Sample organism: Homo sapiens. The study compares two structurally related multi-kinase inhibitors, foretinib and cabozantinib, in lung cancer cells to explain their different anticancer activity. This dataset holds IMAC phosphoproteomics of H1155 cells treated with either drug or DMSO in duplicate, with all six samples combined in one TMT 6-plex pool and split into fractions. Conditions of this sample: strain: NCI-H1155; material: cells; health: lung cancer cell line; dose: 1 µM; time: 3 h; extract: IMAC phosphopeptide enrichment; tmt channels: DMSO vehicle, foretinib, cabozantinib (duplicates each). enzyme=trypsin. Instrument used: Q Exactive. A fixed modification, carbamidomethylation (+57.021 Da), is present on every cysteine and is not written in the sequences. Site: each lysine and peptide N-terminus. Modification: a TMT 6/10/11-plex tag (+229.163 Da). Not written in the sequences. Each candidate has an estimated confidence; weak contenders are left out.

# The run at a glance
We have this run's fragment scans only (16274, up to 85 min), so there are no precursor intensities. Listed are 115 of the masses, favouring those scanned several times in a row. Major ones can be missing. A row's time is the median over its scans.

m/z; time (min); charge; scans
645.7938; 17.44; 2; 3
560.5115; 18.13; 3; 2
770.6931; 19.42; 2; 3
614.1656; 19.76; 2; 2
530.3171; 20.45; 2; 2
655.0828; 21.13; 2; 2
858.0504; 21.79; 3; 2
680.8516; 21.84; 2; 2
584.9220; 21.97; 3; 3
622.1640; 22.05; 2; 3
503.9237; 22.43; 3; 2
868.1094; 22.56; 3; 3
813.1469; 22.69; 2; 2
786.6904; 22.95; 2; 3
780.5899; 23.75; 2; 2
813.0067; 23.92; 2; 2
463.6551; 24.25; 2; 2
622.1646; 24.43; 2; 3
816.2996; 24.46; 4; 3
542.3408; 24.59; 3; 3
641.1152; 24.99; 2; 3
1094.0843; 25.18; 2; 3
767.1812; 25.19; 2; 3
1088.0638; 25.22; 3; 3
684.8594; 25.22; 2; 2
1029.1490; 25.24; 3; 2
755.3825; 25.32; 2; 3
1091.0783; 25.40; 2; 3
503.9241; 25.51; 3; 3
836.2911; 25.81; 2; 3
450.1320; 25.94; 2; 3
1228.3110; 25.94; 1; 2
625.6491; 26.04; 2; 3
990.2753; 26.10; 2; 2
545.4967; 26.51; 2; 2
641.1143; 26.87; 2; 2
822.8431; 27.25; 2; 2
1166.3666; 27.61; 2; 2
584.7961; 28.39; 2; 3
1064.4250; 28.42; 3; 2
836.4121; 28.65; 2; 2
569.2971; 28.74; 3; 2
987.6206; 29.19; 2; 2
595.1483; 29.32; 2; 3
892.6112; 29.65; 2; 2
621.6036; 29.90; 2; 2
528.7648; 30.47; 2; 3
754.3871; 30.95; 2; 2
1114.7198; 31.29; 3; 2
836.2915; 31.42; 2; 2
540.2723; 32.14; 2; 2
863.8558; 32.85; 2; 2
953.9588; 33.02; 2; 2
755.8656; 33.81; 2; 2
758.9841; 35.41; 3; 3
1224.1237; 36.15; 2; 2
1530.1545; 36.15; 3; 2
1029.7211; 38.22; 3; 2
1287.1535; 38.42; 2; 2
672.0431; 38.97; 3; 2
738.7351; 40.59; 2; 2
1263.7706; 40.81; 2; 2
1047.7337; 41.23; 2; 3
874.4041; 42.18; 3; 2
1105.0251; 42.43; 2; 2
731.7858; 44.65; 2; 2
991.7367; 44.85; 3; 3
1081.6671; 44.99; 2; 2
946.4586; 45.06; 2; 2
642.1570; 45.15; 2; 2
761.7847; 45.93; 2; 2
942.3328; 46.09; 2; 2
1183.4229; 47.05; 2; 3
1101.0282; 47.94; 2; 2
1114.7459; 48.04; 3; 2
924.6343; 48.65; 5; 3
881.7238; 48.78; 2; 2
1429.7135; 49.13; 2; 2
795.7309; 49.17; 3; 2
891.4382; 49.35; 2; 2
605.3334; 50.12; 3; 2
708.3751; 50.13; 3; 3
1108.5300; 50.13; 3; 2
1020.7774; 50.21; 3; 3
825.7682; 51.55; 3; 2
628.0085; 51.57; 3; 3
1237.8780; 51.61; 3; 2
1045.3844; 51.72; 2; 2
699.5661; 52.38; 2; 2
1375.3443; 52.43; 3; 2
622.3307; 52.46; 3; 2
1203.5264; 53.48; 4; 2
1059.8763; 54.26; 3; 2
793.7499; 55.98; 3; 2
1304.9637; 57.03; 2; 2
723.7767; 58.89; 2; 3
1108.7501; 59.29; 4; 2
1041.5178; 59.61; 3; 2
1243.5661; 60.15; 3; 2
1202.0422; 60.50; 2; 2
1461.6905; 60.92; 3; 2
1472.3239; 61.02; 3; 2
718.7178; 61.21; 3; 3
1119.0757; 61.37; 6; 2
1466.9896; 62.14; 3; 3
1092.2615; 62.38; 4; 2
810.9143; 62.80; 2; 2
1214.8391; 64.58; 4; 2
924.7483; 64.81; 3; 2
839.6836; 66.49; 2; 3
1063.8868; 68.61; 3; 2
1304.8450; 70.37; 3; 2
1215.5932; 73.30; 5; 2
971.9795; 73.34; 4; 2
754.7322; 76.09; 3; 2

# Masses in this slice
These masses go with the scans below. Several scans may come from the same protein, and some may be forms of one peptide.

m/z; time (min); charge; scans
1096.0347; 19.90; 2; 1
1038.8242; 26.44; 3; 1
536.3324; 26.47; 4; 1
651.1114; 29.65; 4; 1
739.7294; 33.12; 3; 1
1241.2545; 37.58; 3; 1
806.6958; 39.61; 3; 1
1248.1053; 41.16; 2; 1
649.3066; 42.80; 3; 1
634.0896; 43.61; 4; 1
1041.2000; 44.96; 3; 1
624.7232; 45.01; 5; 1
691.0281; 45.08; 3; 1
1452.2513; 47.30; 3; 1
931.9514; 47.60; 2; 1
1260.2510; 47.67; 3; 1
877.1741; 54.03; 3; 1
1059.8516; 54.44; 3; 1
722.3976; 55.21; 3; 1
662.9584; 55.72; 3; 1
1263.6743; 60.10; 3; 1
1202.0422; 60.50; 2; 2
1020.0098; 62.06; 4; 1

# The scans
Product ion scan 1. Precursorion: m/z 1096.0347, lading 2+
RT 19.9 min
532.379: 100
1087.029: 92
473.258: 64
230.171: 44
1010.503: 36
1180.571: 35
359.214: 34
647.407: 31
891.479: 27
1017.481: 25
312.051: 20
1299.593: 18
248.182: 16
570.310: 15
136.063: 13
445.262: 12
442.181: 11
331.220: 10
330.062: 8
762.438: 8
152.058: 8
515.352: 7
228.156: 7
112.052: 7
Proposed sequence: ENPPVEDSSDEDDKR at M+1
P(correct): 0.99
Alternatives: nothing close
Source protein: Dolichyl-diphosphooligosaccharide--protein glycosyltransferase subunit STT3B (STT3B, Q8TCJ2)
Annotated peaks: 230.171 = cleaved tag, 331.220 = a1, 359.214 = b1, 445.262 = a2, 473.258 = b2, 515.352 = y2-NH3, 532.379 = y2, 570.310 = b3, 647.407 = y3, 762.438 = y4, 891.479 = y5, 1010.503 = b7, 1087.029 = precursor-NH3 2+, 1180.571 = y8, 1299.593 = b10

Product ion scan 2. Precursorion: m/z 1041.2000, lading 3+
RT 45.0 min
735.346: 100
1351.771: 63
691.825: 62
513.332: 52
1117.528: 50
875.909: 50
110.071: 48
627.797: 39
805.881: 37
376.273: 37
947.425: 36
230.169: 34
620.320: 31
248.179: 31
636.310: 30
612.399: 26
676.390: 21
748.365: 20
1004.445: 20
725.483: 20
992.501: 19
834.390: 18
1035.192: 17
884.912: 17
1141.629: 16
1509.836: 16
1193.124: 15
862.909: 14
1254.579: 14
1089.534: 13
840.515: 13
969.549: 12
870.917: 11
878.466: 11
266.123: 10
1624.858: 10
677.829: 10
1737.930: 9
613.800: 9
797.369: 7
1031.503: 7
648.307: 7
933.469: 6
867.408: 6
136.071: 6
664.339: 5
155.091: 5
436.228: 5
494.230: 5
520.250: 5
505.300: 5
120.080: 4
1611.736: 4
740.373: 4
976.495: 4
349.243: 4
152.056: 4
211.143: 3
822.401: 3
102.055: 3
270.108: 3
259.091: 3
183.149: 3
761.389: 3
Proposed sequence: FQDDPDGLHQLDGTPLTAEDIVHK at M+2
P(correct): 0.99
Alternatives: nothing close
Source protein: Secretogranin-3 (SCG3, Q8WXD2)
Annotated peaks: 102.055 = imm. E, 110.071 = imm. H, 120.080 = imm. F, 183.149 = internal PL-CO, 211.143 = internal PL, 230.169 = cleaved tag, 266.123 = internal HQ, 270.108 = internal PDG, 349.243 = a1, 376.273 = y1, 436.228 = internal GLHQ, 494.230 = internal HQLD, 513.332 = y2, 520.250 = internal PDGLH, 612.399 = y3, 620.320 = b3, 627.797 = b9 2+, 648.307 = internal PDGLHQ, 676.390 = y10 2+, 691.825 = b10 2+, 725.483 = y4, 735.346 = b4, 748.365 = b11 2+, 797.369 = b12-NH3 2+, 805.881 = b12 2+, 834.390 = b13 2+, 840.515 = y5, 875.909 = b14-H2O 2+, 884.912 = b14 2+, 947.425 = b6, 969.549 = y6, 1004.445 = b7, 1031.503 = b17-H2O 2+, 1089.534 = a8, 1117.528 = b8, 1141.629 = y8, 1193.124 = y20 2+, 1254.579 = b9, 1351.771 = y10, 1509.836 = y12, 1624.858 = y13

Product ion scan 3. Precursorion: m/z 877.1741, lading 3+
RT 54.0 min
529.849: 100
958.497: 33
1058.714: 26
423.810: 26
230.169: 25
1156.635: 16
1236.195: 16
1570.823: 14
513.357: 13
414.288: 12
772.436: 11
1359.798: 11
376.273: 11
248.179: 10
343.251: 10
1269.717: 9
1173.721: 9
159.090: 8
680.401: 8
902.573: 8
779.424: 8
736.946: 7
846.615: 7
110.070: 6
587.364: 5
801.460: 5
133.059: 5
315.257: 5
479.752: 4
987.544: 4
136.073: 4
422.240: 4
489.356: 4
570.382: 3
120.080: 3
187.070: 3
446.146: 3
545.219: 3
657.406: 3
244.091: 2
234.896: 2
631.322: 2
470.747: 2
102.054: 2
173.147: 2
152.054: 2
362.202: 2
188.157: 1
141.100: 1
Proposed sequence: IAVGSDADVVIWDPDKLK at M+1
P(correct): 0.99
Alternatives: nothing close
Source protein: Dihydropyrimidinase-related protein 1 (CRMP1, Q14194)
Annotated peaks: 159.090 = imm. W, 187.070 = internal DA, 230.169 = cleaved tag, 315.257 = a1, 343.251 = b1, 376.273 = y1, 414.288 = b2, 423.810 = y3 2+, 489.356 = y2, 513.357 = b3, 529.849 = y5 2+, 570.382 = b4, 587.364 = y6 2+, 657.406 = b5, 680.401 = y7 2+, 736.946 = y8 2+, 772.436 = b6, 846.615 = y3, 958.497 = b8, 1156.635 = b10, 1173.721 = y6, 1269.717 = b11, 1359.798 = y7, 1570.823 = b13

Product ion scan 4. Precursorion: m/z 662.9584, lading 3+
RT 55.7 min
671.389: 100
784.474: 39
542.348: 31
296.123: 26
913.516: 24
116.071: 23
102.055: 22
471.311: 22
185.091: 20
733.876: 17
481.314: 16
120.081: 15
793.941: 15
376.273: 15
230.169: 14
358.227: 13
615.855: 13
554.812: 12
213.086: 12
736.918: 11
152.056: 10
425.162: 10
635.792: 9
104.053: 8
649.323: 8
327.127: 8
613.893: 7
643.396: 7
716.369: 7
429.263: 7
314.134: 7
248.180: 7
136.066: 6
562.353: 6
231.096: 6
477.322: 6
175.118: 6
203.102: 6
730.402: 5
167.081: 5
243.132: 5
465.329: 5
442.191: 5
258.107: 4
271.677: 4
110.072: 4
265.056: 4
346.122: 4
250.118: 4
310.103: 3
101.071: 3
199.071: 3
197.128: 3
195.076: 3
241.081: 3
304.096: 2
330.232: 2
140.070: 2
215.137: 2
Proposed sequence: QLAELET(ph)EDGMQESP at M+1
P(correct): 0.65
Alternatives: QLAELETEDGMQES(ph)P at M+1 - 0.35
Source protein: Myotubularin-related protein 9 (MTMR9, Q96QG7)
Annotated peaks (top candidate): 101.071 = imm. Q, 102.055 = imm. E, 104.053 = imm. M, 116.071 = y1, 185.091 = y2-H2O, 203.102 = y2, 215.137 = internal EL-CO, 230.169 = cleaved tag, 243.132 = internal EL, 258.107 = internal QE, 304.096 = internal DGM, 314.134 = y3-H2O, 330.232 = a1, 358.227 = b1, 442.191 = y4-H2O, 471.311 = b2, 542.348 = b3, 643.396 = a4, 671.389 = b4, 784.474 = b5, 913.516 = b6

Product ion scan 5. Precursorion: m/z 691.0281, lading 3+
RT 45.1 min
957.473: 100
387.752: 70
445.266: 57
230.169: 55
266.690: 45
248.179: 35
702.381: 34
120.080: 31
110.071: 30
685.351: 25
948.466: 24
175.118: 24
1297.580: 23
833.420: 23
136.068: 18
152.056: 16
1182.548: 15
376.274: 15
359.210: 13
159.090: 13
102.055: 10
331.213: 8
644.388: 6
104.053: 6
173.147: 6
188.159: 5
Proposed sequence: ETLEMFSDDIEKR
P(correct): 0.99
Alternatives: nothing close
Source protein: E3 ubiquitin-protein ligase RNF10 (RNF10, Q8N5U6)
Annotated peaks: 102.055 = imm. E, 104.053 = imm. M, 120.080 = imm. F, 175.118 = y1, 230.169 = cleaved tag, 266.690 = y2 2+, 331.213 = y3 2+, 359.210 = b1, 387.752 = y4 2+, 445.266 = y5 2+, 644.388 = y3-NH3, 685.351 = y9 2+, 702.381 = b4, 833.420 = b5, 1182.548 = b8, 1297.580 = b9

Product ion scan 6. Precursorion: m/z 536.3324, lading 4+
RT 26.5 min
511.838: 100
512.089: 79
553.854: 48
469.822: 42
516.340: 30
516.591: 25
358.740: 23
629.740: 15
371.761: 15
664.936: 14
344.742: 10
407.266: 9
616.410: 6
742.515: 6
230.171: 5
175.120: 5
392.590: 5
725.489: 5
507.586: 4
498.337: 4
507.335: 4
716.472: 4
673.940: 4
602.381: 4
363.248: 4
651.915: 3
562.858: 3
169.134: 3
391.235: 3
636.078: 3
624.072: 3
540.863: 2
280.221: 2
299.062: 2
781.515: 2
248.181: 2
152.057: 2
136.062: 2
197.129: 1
Proposed sequence: KEPPLT(ph)PVPLKR
P(correct): 0.99
Alternatives: nothing close
Source protein: DNA polymerase alpha catalytic subunit (POLA1, P09884)
Annotated peaks: 169.134 = internal PV-CO, 175.120 = y1, 197.129 = internal PV, 230.171 = cleaved tag, 358.740 = b2 2+, 363.248 = y4-NH3 2+, 371.761 = y4 2+, 407.266 = b3 2+, 469.822 = y6 2+, 511.838 = precursor-H3PO4 4+, 512.089 = precursor-H3PO4 4+ M+1, 553.854 = b6-H3PO4 2+, 602.381 = b7-H3PO4 2+, 616.410 = y9-H3PO4 2+, 651.915 = b8-H3PO4 2+, 664.936 = y10-H3PO4 2+, 716.472 = b2, 725.489 = y4-NH3, 742.515 = y4

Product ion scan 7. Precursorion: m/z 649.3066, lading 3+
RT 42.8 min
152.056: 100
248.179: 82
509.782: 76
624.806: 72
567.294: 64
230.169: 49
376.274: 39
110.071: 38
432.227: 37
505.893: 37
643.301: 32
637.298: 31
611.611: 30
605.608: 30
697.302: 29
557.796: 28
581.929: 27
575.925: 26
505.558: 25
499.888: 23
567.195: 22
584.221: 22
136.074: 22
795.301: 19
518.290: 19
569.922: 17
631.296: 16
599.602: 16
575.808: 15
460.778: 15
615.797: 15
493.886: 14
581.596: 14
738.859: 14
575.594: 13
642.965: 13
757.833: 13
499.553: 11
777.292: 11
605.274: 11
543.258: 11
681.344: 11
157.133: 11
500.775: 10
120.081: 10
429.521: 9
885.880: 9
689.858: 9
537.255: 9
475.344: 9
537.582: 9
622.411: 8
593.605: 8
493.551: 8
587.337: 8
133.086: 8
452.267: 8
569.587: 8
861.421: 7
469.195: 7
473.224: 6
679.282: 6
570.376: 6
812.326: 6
Proposed sequence: unidentified

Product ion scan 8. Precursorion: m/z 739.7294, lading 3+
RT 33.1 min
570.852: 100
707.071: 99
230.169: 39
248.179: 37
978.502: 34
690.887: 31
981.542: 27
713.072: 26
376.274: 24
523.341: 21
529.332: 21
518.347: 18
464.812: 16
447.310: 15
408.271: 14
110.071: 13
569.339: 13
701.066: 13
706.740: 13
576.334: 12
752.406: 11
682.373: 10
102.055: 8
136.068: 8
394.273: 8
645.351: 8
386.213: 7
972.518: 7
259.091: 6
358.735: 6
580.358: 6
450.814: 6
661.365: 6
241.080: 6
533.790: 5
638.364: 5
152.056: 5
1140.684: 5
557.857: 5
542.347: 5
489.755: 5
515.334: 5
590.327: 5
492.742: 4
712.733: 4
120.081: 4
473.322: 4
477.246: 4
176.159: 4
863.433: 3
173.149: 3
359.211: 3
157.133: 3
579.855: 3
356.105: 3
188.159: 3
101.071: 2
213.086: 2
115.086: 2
Proposed sequence: EKVIET(ph)PENDFK at M+1
P(correct): 0.99
Alternatives: nothing close
Source protein: Nuclear speckle splicing regulatory protein 1 (NSRP1, Q9H0G5)
Annotated peaks: 102.055 = imm. E, 120.081 = imm. F, 230.169 = cleaved tag, 358.735 = b2 2+, 359.211 = b1, 376.274 = y1, 408.271 = b3 2+, 464.812 = b4 2+, 489.755 = y6 2+, 523.341 = y2, 529.332 = b5 2+, 570.852 = b6-H3PO4 2+, 638.364 = y3, 706.740 = precursor-H3PO4 3+, 707.071 = precursor-H3PO4 3+ M+1, 752.406 = y4, 863.433 = y5-H2O, 978.502 = y6

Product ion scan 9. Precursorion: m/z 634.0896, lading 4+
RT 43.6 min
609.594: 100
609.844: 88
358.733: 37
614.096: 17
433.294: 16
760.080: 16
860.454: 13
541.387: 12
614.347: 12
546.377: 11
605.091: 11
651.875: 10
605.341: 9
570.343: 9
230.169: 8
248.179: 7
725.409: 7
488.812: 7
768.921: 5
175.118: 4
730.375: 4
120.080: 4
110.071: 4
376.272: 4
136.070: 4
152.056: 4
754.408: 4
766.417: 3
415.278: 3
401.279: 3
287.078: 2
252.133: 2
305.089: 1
Proposed sequence: EKIFYYFSNS(ph)PSKR
P(correct): 0.90
Alternatives: EKIFYYFS(ph)NSPSKR - 0.05
Source protein: Retinoblastoma-like protein 2 (RBL2, Q08999)
Annotated peaks (top candidate): 120.080 = imm. F, 175.118 = y1, 230.169 = cleaved tag, 358.733 = b2 2+, 415.278 = b3 2+, 488.812 = b4 2+, 570.343 = b5 2+, 609.594 = precursor-H3PO4 4+, 609.844 = precursor-H3PO4 4+ M+1, 651.875 = b6 2+, 725.409 = b7 2+, 730.375 = y10-H3PO4 2+, 768.921 = b8 2+, 860.454 = b10-H3PO4 2+

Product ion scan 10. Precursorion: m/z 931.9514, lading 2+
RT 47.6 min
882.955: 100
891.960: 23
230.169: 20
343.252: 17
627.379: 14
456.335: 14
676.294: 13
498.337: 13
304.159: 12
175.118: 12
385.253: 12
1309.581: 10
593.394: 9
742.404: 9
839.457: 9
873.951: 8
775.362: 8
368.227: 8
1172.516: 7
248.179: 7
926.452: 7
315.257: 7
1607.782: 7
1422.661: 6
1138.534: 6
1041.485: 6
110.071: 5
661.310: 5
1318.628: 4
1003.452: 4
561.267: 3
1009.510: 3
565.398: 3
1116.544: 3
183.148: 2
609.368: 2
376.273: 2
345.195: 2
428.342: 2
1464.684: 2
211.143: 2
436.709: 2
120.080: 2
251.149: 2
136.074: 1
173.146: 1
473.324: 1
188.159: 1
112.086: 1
Proposed sequence: LLHMDS(ph)DDEIPIR
P(correct): 0.99
Alternatives: nothing close
Source protein: Centrosome and spindle pole-associated protein 1 (CSPP1, Q1MSJ5)
Annotated peaks: 110.071 = imm. H, 112.086 = imm. R-NH3, 175.118 = y1, 183.148 = internal IP-CO, 211.143 = internal IP, 230.169 = cleaved tag, 251.149 = internal LH, 315.257 = a1, 343.252 = b1, 368.227 = y3-NH3, 385.253 = y3, 428.342 = a2, 456.335 = b2, 498.337 = y4, 565.398 = a3, 593.394 = b3, 609.368 = y5-H2O, 627.379 = y5, 742.404 = y6, 839.457 = b5, 882.955 = precursor-H3PO4 2+, 926.452 = y8-H3PO4, 1041.485 = y9-H3PO4, 1138.534 = b8-H3PO4, 1172.516 = y10-H3PO4, 1309.581 = y11-H3PO4, 1422.661 = y12-H3PO4

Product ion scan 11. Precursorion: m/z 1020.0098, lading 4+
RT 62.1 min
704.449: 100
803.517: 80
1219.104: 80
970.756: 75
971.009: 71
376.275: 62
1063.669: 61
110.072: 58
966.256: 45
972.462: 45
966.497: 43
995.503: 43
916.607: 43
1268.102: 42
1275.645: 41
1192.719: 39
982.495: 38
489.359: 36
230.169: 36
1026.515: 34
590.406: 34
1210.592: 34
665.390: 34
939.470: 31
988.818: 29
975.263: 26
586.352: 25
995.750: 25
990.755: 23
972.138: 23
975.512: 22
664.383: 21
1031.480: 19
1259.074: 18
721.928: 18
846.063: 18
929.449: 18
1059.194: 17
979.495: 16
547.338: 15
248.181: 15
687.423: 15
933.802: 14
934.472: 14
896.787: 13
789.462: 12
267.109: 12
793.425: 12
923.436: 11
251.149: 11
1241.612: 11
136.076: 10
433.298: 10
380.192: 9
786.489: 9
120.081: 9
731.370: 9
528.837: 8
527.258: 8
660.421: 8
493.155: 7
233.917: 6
Proposed sequence: KMLS(ph)RDSS(ph)QEYTDSTGIDLHEFLVNTLK at M+2
P(correct): 0.30
Alternatives: KMLS(ph)RDS(ph)SQEYTDSTGIDLHEFLVNTLK at M+2 - 0.30; KMLS(ph)RDSSQEY(ph)TDSTGIDLHEFLVNTLK at M+2 - 0.15; KMLS(ph)RDSSQEYT(ph)DSTGIDLHEFLVNTLK at M+2 - 0.15
Source protein: R3H domain-containing protein 2 (R3HDM2, Q9Y2K5) (or a close relative)
Annotated peaks (top candidate): 110.072 = imm. H, 120.081 = imm. F, 136.076 = imm. Y, 230.169 = cleaved tag, 251.149 = internal LH, 267.109 = internal HE, 376.275 = y1, 380.192 = internal LHE, 489.359 = y2, 527.258 = internal LHEF, 528.837 = b5-H3PO4 2+, 586.352 = b6-H3PO4 2+, 590.406 = y3, 665.390 = y9 2+, 687.423 = y4-NH3, 704.449 = y4, 721.928 = y10 2+, 786.489 = y5-NH3, 803.517 = y5, 916.607 = y6, 1031.480 = b13-H3PO4 2+, 1063.669 = y7, 1192.719 = y8, 1268.102 = b18-H3PO4 2+

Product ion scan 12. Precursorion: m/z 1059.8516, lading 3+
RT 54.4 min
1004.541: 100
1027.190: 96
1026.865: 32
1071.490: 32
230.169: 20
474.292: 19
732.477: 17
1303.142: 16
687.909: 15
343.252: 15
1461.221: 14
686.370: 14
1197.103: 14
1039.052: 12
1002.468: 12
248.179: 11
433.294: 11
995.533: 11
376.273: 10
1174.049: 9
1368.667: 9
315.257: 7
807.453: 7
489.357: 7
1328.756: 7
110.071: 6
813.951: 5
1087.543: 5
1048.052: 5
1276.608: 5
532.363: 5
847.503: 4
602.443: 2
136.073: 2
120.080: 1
Proposed sequence: IMPDSNDS(ph)PPAEREPGEVVDSLVGK at M+1
P(correct): 0.99
Alternatives: nothing close
Source protein: Spindlin-1 (SPIN1, Q9Y657)
Annotated peaks: 230.169 = cleaved tag, 315.257 = a1, 343.252 = b1, 376.273 = y1, 433.294 = y2, 474.292 = b2, 532.363 = y3, 686.370 = b4, 732.477 = y5, 807.453 = y13 2+, 847.503 = y6, 995.533 = y17-H2O 2+, 1002.468 = b7, 1004.541 = y17 2+, 1026.865 = precursor-H3PO4 3+, 1027.190 = precursor-H3PO4 3+ M+1, 1039.052 = y18-H3PO4 2+, 1071.490 = b8-H3PO4, 1174.049 = b20-H3PO4 2+, 1197.103 = y21-H3PO4 2+, 1303.142 = y23-H3PO4 2+, 1328.756 = y11, 1368.667 = y24-H3PO4 2+

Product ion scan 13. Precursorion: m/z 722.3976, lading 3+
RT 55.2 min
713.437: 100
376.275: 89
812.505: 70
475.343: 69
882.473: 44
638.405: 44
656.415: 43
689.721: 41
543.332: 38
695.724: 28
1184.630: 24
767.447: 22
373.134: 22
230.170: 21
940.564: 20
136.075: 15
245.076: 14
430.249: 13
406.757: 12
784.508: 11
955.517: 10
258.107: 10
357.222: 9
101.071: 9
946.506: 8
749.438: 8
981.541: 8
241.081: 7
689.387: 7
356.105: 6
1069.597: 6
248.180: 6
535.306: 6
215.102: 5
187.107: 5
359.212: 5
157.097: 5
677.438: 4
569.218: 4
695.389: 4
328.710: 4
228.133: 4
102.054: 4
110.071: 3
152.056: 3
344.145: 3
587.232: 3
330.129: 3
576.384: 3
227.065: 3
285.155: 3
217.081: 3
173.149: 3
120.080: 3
Proposed sequence: EALLGVQEDVDEYVK
P(correct): 0.99
Alternatives: nothing close
Source protein: Reticulocalbin-2 (RCN2, Q14257)
Annotated peaks: 101.071 = imm. Q, 102.054 = imm. E, 136.075 = imm. Y, 157.097 = internal GV, 187.107 = internal DV-CO, 215.102 = internal DV, 217.081 = internal ED-CO, 227.065 = internal ED-H2O, 228.133 = internal VQ, 230.170 = cleaved tag, 245.076 = internal ED, 258.107 = internal QE, 285.155 = internal GVQ, 330.129 = internal DVD, 344.145 = internal EDV, 359.212 = b1, 373.134 = internal QED, 376.275 = y1, 430.249 = b2, 475.343 = y2, 543.332 = b3, 638.405 = y3, 656.415 = b4, 713.437 = b5, 749.438 = y4-H2O, 767.447 = y4, 784.508 = a6, 812.505 = b6, 882.473 = y5, 940.564 = b7, 981.541 = y6, 1069.597 = b8, 1184.630 = b9

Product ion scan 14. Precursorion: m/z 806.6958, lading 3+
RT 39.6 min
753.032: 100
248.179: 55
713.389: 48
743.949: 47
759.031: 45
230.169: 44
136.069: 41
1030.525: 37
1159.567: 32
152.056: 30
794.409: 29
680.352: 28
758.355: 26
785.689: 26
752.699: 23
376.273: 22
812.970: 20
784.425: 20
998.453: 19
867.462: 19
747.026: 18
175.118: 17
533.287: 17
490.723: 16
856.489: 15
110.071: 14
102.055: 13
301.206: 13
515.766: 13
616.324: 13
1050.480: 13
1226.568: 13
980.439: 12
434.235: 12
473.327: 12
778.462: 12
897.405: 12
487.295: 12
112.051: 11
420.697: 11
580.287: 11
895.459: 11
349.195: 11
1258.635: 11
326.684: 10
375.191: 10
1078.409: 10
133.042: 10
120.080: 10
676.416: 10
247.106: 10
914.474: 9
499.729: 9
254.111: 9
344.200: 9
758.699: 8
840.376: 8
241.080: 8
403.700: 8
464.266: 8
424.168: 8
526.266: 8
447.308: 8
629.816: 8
Proposed sequence: AYS(ph)FCGTVEYM(ox)APEVVNR
P(correct): 0.99
Alternatives: nothing close
Source protein: Ribosomal protein S6 kinase alpha-3 (RPS6KA3, P51812) (or a close relative)
Annotated peaks: 102.055 = imm. E, 120.080 = imm. F, 133.042 = imm. C(cam), 175.118 = y1, 230.169 = cleaved tag, 301.206 = b1, 464.266 = b2, 487.295 = y4, 533.287 = b3-H3PO4, 680.352 = b4-H3PO4, 713.389 = y6, 784.425 = y7, 840.376 = b5-H3PO4, 867.462 = y8-CH4SO, 897.405 = b6-H3PO4, 998.453 = b7-H3PO4, 1030.525 = y9-CH4SO, 1078.409 = b7-H2O, 1159.567 = y10-CH4SO, 1226.568 = b9-H3PO4, 1258.635 = y11-CH4SO

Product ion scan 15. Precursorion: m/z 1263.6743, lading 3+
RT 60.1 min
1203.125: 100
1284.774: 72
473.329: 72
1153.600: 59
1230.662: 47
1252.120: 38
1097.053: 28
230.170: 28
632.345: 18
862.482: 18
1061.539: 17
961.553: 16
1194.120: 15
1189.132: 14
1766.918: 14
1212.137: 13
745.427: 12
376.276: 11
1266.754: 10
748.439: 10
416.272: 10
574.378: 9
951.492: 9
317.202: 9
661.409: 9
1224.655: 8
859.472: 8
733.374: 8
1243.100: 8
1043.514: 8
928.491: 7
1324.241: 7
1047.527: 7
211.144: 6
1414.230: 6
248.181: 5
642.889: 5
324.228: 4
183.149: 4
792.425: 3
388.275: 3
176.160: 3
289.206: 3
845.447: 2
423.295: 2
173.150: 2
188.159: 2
Proposed sequence: SVSEINS(ph)DDELSGKGYALVPIIVNSSTPK at M+2
P(correct): 0.75
Alternatives: SVSEINSDDELS(ph)GKGYALVPIIVNSSTPK at M+2 - 0.25
Source protein: TATA element modulatory factor (TMF1, P82094)
Annotated peaks (top candidate): 183.149 = internal PI-CO, 211.144 = internal PI, 230.170 = cleaved tag, 289.206 = a1, 317.202 = b1, 324.228 = internal PII, 376.276 = y1, 388.275 = a2, 416.272 = b2, 423.295 = internal LVPI, 473.329 = y2, 574.378 = y3, 632.345 = b4, 642.889 = y10 2+, 661.409 = y4, 745.427 = b5, 748.439 = y5, 859.472 = b6, 862.482 = y6, 928.491 = b7-H3PO4, 951.492 = b14-H3PO4 2+, 961.553 = y7, 1043.514 = b8-H3PO4, 1061.539 = b16-H3PO4 2+, 1097.053 = b17-H3PO4 2+, 1153.600 = b18-H3PO4 2+, 1203.125 = b19-H3PO4 2+, 1252.120 = b19 2+, 1266.754 = y10-H2O, 1284.774 = y10

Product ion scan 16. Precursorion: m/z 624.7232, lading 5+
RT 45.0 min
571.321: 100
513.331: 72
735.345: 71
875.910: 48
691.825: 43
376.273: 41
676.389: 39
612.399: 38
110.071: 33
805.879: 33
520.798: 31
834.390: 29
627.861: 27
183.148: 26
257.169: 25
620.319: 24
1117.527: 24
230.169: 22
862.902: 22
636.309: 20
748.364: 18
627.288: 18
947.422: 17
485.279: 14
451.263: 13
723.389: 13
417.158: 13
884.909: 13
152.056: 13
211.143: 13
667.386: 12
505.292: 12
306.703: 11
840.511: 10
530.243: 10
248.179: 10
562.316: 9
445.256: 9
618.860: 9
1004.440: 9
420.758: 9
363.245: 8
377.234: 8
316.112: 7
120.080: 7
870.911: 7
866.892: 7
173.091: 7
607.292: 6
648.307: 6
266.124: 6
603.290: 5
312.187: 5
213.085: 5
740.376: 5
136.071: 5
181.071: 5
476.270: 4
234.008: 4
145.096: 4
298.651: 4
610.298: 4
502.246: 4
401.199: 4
Proposed sequence: FQDDPDGLHQLDGTPLTAEDIVHK
P(correct): 0.99
Alternatives: nothing close
Source protein: Secretogranin-3 (SCG3, Q8WXD2)
Annotated peaks: 110.071 = imm. H, 120.080 = imm. F, 145.096 = internal TA-CO, 173.091 = internal TA, 183.148 = internal PL-CO, 211.143 = internal PL, 213.085 = internal DP, 230.169 = cleaved tag, 257.169 = y2 2+, 266.124 = internal HQ, 306.703 = y3 2+, 312.187 = internal TPL, 316.112 = internal AED, 363.245 = y4 2+, 376.273 = y1, 377.234 = b1, 417.158 = internal TAED, 420.758 = y5 2+, 451.263 = y10 3+, 476.270 = y6-H2O 2+, 485.279 = y6 2+, 505.292 = b2, 513.331 = y2, 520.798 = y7 2+, 562.316 = y8-H2O 2+, 571.321 = y8 2+, 603.290 = b3-NH3, 612.399 = y3, 618.860 = y9-H2O 2+, 620.319 = b3, 627.861 = y9 2+, 648.307 = internal PDGLHQ, 667.386 = y10-H2O 2+, 676.389 = y10 2+, 691.825 = b10 2+, 735.345 = b4, 748.364 = b11 2+, 805.879 = b12 2+, 834.390 = b13 2+, 840.511 = y5, 875.910 = b14-H2O 2+, 884.909 = b14 2+, 947.422 = b6, 1004.440 = b7, 1117.527 = b8

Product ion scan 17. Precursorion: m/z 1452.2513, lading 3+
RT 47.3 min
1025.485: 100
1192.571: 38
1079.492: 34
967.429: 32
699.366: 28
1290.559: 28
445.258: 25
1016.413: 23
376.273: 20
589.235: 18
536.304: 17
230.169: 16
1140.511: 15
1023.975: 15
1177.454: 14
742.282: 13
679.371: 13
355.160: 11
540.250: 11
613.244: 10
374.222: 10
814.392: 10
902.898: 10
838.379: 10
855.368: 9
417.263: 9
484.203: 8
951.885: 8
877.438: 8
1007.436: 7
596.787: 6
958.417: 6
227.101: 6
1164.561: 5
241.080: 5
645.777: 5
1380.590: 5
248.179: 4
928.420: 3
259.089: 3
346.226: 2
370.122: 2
Proposed sequence: GSAPHS(ph)ESDLPEQEEEILGS(ph)DDDEQEDPNDYCK at M+2
P(correct): 0.60
Alternatives: GSAPHSES(ph)DLPEQEEEILGS(ph)DDDEQEDPNDYCK at M+2 - 0.25; GSAPHS(ph)ESDLPEQEEEILGS(ph)DDDEQ(deam)EDPNDYCK at M+1 - 0.10
Source protein: SRSF protein kinase 1 (SRPK1, Q96SB4)
Annotated peaks (top candidate): 227.101 = internal PE, 230.169 = cleaved tag, 241.080 = internal EE-H2O, 259.089 = internal EE, 346.226 = a2, 355.160 = internal PEQ, 374.222 = b2, 376.273 = y1, 417.263 = a3, 445.258 = b3, 484.203 = internal PEQE, 536.304 = y2, 540.250 = b9-H3PO4 2+, 589.235 = b9 2+, 596.787 = b10-H3PO4 2+, 613.244 = internal PEQEE, 645.777 = b10 2+, 679.371 = b5, 699.366 = y3, 742.282 = internal PEQEEE, 814.392 = y4, 838.379 = b14-H3PO4 2+, 877.438 = b7-H3PO4, 967.429 = b16-H3PO4 2+, 1016.413 = b16 2+, 1023.975 = b17-H3PO4 2+, 1025.485 = y6, 1079.492 = b9-H3PO4, 1140.511 = y7, 1177.454 = b9, 1192.571 = b10-H3PO4, 1290.559 = b10, 1380.590 = y9-NH3

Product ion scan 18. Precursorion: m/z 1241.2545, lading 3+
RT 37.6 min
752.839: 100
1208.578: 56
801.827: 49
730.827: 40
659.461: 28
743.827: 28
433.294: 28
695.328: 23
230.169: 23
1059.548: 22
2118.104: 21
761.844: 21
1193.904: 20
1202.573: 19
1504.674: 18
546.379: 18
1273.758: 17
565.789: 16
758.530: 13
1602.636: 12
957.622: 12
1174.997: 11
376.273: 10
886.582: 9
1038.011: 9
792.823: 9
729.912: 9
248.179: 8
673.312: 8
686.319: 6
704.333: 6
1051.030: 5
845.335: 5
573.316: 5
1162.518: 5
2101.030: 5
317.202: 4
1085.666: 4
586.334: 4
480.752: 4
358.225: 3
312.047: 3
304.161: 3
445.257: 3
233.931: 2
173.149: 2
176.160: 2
Proposed sequence: SQQSSGRTS(ph)GSDDPGICSNTDSTQAQVLLGK at M+2
P(correct): 0.55
Alternatives: SQQSSGRT(ph)SGSDDPGICSNTDSTQAQVLLGK at M+2 - 0.20; SQQSSGRTSGS(ph)DDPGICSNTDSTQAQVLLGK at M+2 - 0.10; SQQS(ph)SGRTSGSDDPGICSNTDSTQAQVLLGK at M+2 - 0.10
Source protein: EH domain-binding protein 1 (EHBP1, Q8NDI1)
Annotated peaks (top candidate): 230.169 = cleaved tag, 317.202 = b1, 376.273 = y1, 433.294 = y2, 445.257 = b2, 480.752 = b7 2+, 546.379 = y3, 565.789 = b9-H3PO4 2+, 573.316 = b3, 659.461 = y4, 695.328 = b12-H3PO4 2+, 752.839 = b13-H3PO4 2+, 758.530 = y5, 792.823 = b13-H2O 2+, 801.827 = b13 2+, 886.582 = y6, 957.622 = y7, 1051.030 = y18-NH3 2+, 1059.548 = y18 2+, 1174.997 = b21-H3PO4 2+, 1273.758 = y10, 1504.674 = b13-H3PO4, 1602.636 = b13, 2118.104 = y18

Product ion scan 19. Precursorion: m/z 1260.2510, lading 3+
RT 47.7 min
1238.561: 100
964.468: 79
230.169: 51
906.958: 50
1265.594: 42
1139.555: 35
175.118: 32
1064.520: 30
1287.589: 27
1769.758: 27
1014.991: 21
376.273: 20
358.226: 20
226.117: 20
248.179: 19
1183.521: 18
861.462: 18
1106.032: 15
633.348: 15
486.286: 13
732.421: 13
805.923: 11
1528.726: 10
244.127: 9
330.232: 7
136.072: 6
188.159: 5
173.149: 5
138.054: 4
Proposed sequence: QQFVEYDKNSDDTVTWDEYNIQM(ox)YDR at M+2
P(correct): 0.80
Alternatives: QQFVEYDKNSDDTVTWDEYN(deam)IQM(ox)YDR at M+1 - 0.10; QQFVEYDKNSDDTVTWDEYNIQ(deam)M(ox)YDR at M+1 - 0.05
Source protein: Reticulocalbin-2 (RCN2, Q14257)
Annotated peaks (top candidate): 136.072 = imm. Y, 175.118 = y1, 230.169 = cleaved tag, 330.232 = a1, 358.226 = b1, 486.286 = b2, 633.348 = b3, 732.421 = b4, 805.923 = b9 2+, 861.462 = b5, 906.958 = b11 2+, 964.468 = b12 2+, 1014.991 = b13 2+, 1064.520 = b14 2+, 1106.032 = b15-H2O 2+, 1139.555 = b7, 1265.594 = b17 2+

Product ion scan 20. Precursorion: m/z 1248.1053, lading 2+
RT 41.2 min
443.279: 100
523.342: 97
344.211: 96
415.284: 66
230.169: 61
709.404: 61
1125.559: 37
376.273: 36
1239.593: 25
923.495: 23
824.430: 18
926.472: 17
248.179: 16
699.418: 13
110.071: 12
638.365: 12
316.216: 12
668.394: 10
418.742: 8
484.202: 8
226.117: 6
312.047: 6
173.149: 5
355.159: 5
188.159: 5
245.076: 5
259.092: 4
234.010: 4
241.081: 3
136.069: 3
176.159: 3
Proposed sequence: NVPQEESLEDSDVDADFK
P(correct): 0.99
Alternatives: nothing close
Source protein: Importin subunit alpha-4 (KPNA3, O00505)
Annotated peaks: 226.117 = internal PQ, 230.169 = cleaved tag, 241.081 = internal EE-H2O, 245.076 = internal ED, 259.092 = internal EE, 316.216 = a1, 344.211 = b1, 355.159 = internal PQE, 376.273 = y1, 415.284 = a2, 443.279 = b2, 484.202 = internal PQEE, 523.342 = y2, 638.365 = y3, 668.394 = b4, 709.404 = y4, 824.430 = y5, 923.495 = y6, 926.472 = b6, 1125.559 = y8, 1239.593 = precursor-NH3 2+

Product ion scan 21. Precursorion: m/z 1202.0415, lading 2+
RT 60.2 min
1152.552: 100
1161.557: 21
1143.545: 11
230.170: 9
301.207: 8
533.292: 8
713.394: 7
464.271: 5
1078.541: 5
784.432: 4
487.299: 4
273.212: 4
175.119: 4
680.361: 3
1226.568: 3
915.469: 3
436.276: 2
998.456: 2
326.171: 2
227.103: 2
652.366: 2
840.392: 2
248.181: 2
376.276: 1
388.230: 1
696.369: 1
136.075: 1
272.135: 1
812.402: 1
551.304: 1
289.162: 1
Proposed sequence: AYS(ph)FCGTVEYMAPEVVNR at M+1
P(correct): 0.95
Alternatives: AYSFCGT(ph)VEYMAPEVVNR at M+1 - 0.05
Source protein: Ribosomal protein S6 kinase alpha-3 (RPS6KA3, P51812) (or a close relative)
Annotated peaks (top candidate): 136.075 = imm. Y, 175.119 = y1, 227.103 = internal PE, 230.170 = cleaved tag, 272.135 = y2-NH3, 273.212 = a1, 289.162 = y2, 301.207 = b1, 326.171 = internal PEV, 388.230 = y3, 436.276 = a2, 464.271 = b2, 487.299 = y4, 533.292 = b3-H3PO4, 680.361 = b4-H3PO4, 696.369 = y6-NH3, 713.394 = y6, 784.432 = y7, 840.392 = b5-H3PO4, 915.469 = y8, 998.456 = b7-H3PO4, 1078.541 = y9, 1152.552 = precursor-H3PO4 2+, 1226.568 = b9-H3PO4

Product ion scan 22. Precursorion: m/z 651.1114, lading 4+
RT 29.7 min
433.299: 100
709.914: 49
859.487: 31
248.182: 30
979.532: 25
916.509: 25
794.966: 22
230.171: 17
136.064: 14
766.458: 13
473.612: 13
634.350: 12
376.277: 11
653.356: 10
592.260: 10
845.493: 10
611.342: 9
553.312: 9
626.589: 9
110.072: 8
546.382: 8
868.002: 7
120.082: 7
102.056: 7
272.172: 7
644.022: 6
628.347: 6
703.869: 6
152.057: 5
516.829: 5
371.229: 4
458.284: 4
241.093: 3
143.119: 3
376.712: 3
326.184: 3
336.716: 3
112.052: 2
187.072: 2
Proposed sequence: RKTPFNTDLGENS(ph)GIGK
P(correct): 0.99
Alternatives: nothing close
Source protein: Mis18-binding protein 1 (MIS18BP1, Q6P0N0)
Annotated peaks: 102.056 = imm. E, 120.082 = imm. F, 187.072 = internal GE, 230.171 = cleaved tag, 336.716 = y5-H3PO4 2+, 376.277 = y1, 433.299 = y2, 473.612 = b8 3+, 546.382 = y3, 611.342 = b12 3+, 709.914 = b8 2+, 766.458 = b9 2+, 794.966 = b10 2+, 859.487 = b11 2+, 916.509 = b12 2+, 979.532 = b14-H3PO4 2+

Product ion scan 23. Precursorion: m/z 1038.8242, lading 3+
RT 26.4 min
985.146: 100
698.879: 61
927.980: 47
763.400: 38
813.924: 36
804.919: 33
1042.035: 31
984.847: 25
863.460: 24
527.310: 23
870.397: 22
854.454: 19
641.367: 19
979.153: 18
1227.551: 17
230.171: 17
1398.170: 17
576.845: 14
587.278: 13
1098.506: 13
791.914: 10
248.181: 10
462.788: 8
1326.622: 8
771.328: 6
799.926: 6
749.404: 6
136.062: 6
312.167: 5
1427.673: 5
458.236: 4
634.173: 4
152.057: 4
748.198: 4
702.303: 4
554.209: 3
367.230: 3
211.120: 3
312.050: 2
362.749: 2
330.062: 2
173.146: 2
Proposed sequence: HKAEEVEDETVELDVS(ph)DEEM(ox)AR
P(correct): 0.99
Alternatives: nothing close
Source protein: M-phase phosphoprotein 6 (MPHOSPH6, Q99547)
Annotated peaks: 230.171 = cleaved tag, 362.749 = b2 2+, 367.230 = b1, 458.236 = y4-CH4SO, 462.788 = b4 2+, 527.310 = b5 2+, 576.845 = b6 2+, 587.278 = y5-CH4SO, 641.367 = b7 2+, 698.879 = b8 2+, 702.303 = y6-CH4SO, 763.400 = b9 2+, 804.919 = b10-H2O 2+, 813.924 = b10 2+, 854.454 = b11-H2O 2+, 863.460 = b11 2+, 927.980 = b12 2+, 1042.035 = b14 2+

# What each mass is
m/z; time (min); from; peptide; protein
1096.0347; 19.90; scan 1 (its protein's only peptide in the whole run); ENPPVEDSSDEDDKR at M+1; STT3B (rests on one peptide)
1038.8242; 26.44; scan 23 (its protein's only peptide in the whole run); HKAEEVEDETVELDVS(ph)DEEM(ox)AR; MPHOSPH6 (rests on one peptide)
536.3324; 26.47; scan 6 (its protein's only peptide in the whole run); KEPPLT(ph)PVPLKR; POLA1 (rests on one peptide)
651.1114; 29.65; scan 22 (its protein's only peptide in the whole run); RKTPFNTDLGENS(ph)GIGK; MIS18BP1 (rests on one peptide)
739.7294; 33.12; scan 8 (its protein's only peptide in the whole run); EKVIET(ph)PENDFK at M+1; NSRP1 (rests on one peptide)
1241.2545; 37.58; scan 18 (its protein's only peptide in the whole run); SQQSSGRTS(ph)GSDDPGICSNTDSTQAQVLLGK at M+2 (site uncertain); EHBP1 (rests on one peptide)
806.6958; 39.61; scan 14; AYS(ph)FCGTVEYM(ox)APEVVNR; RPS6KA3 (or a close relative)
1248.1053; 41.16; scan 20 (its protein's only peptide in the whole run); NVPQEESLEDSDVDADFK; KPNA3 (rests on one peptide)
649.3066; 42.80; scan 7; no label; -
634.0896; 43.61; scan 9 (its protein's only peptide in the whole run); EKIFYYFSNS(ph)PSKR (site uncertain); RBL2 (rests on one peptide)
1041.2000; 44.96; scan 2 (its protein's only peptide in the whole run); FQDDPDGLHQLDGTPLTAEDIVHK at M+2; SCG3 (rests on one peptide)
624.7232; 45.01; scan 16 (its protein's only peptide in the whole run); FQDDPDGLHQLDGTPLTAEDIVHK; SCG3 (rests on one peptide)
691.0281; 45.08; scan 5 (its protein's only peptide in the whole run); ETLEMFSDDIEKR; RNF10 (rests on one peptide)
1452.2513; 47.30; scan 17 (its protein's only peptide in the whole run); GSAPHS(ph)ESDLPEQEEEILGS(ph)DDDEQEDPNDYCK at M+2 (modification uncertain); SRPK1 (rests on one peptide)
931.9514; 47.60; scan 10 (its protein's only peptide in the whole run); LLHMDS(ph)DDEIPIR; CSPP1 (rests on one peptide)
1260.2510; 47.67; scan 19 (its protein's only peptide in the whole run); QQFVEYDKNSDDTVTWDEYNIQM(ox)YDR at M+2 (uncertain); RCN2 (rests on one peptide)
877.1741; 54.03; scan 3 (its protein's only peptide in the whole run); IAVGSDADVVIWDPDKLK at M+1; CRMP1 (rests on one peptide)
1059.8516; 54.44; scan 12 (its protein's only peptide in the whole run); IMPDSNDS(ph)PPAEREPGEVVDSLVGK at M+1; SPIN1 (rests on one peptide)
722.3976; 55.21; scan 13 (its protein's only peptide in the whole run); EALLGVQEDVDEYVK; RCN2 (rests on one peptide)
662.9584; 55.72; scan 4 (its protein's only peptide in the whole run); QLAELET(ph)EDGMQESP at M+1 (site uncertain); MTMR9 (rests on one peptide)
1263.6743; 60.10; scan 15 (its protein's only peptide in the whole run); SVSEINS(ph)DDELSGKGYALVPIIVNSSTPK at M+2 (site uncertain); TMF1 (rests on one peptide)
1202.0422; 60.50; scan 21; AYS(ph)FCGTVEYMAPEVVNR at M+1 (site uncertain); RPS6KA3 (or a close relative)
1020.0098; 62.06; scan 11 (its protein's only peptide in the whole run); KMLS(ph)RDSS(ph)QEYTDSTGIDLHEFLVNTLK at M+2 (site uncertain); R3HDM2 (or a close relative) (rests on one peptide)

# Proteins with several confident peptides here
- Scans 13 and 19: 2 peptides of Reticulocalbin-2 (RCN2, Q14257). These scans cover residues 42-56 and 104-129 of its 317 residues.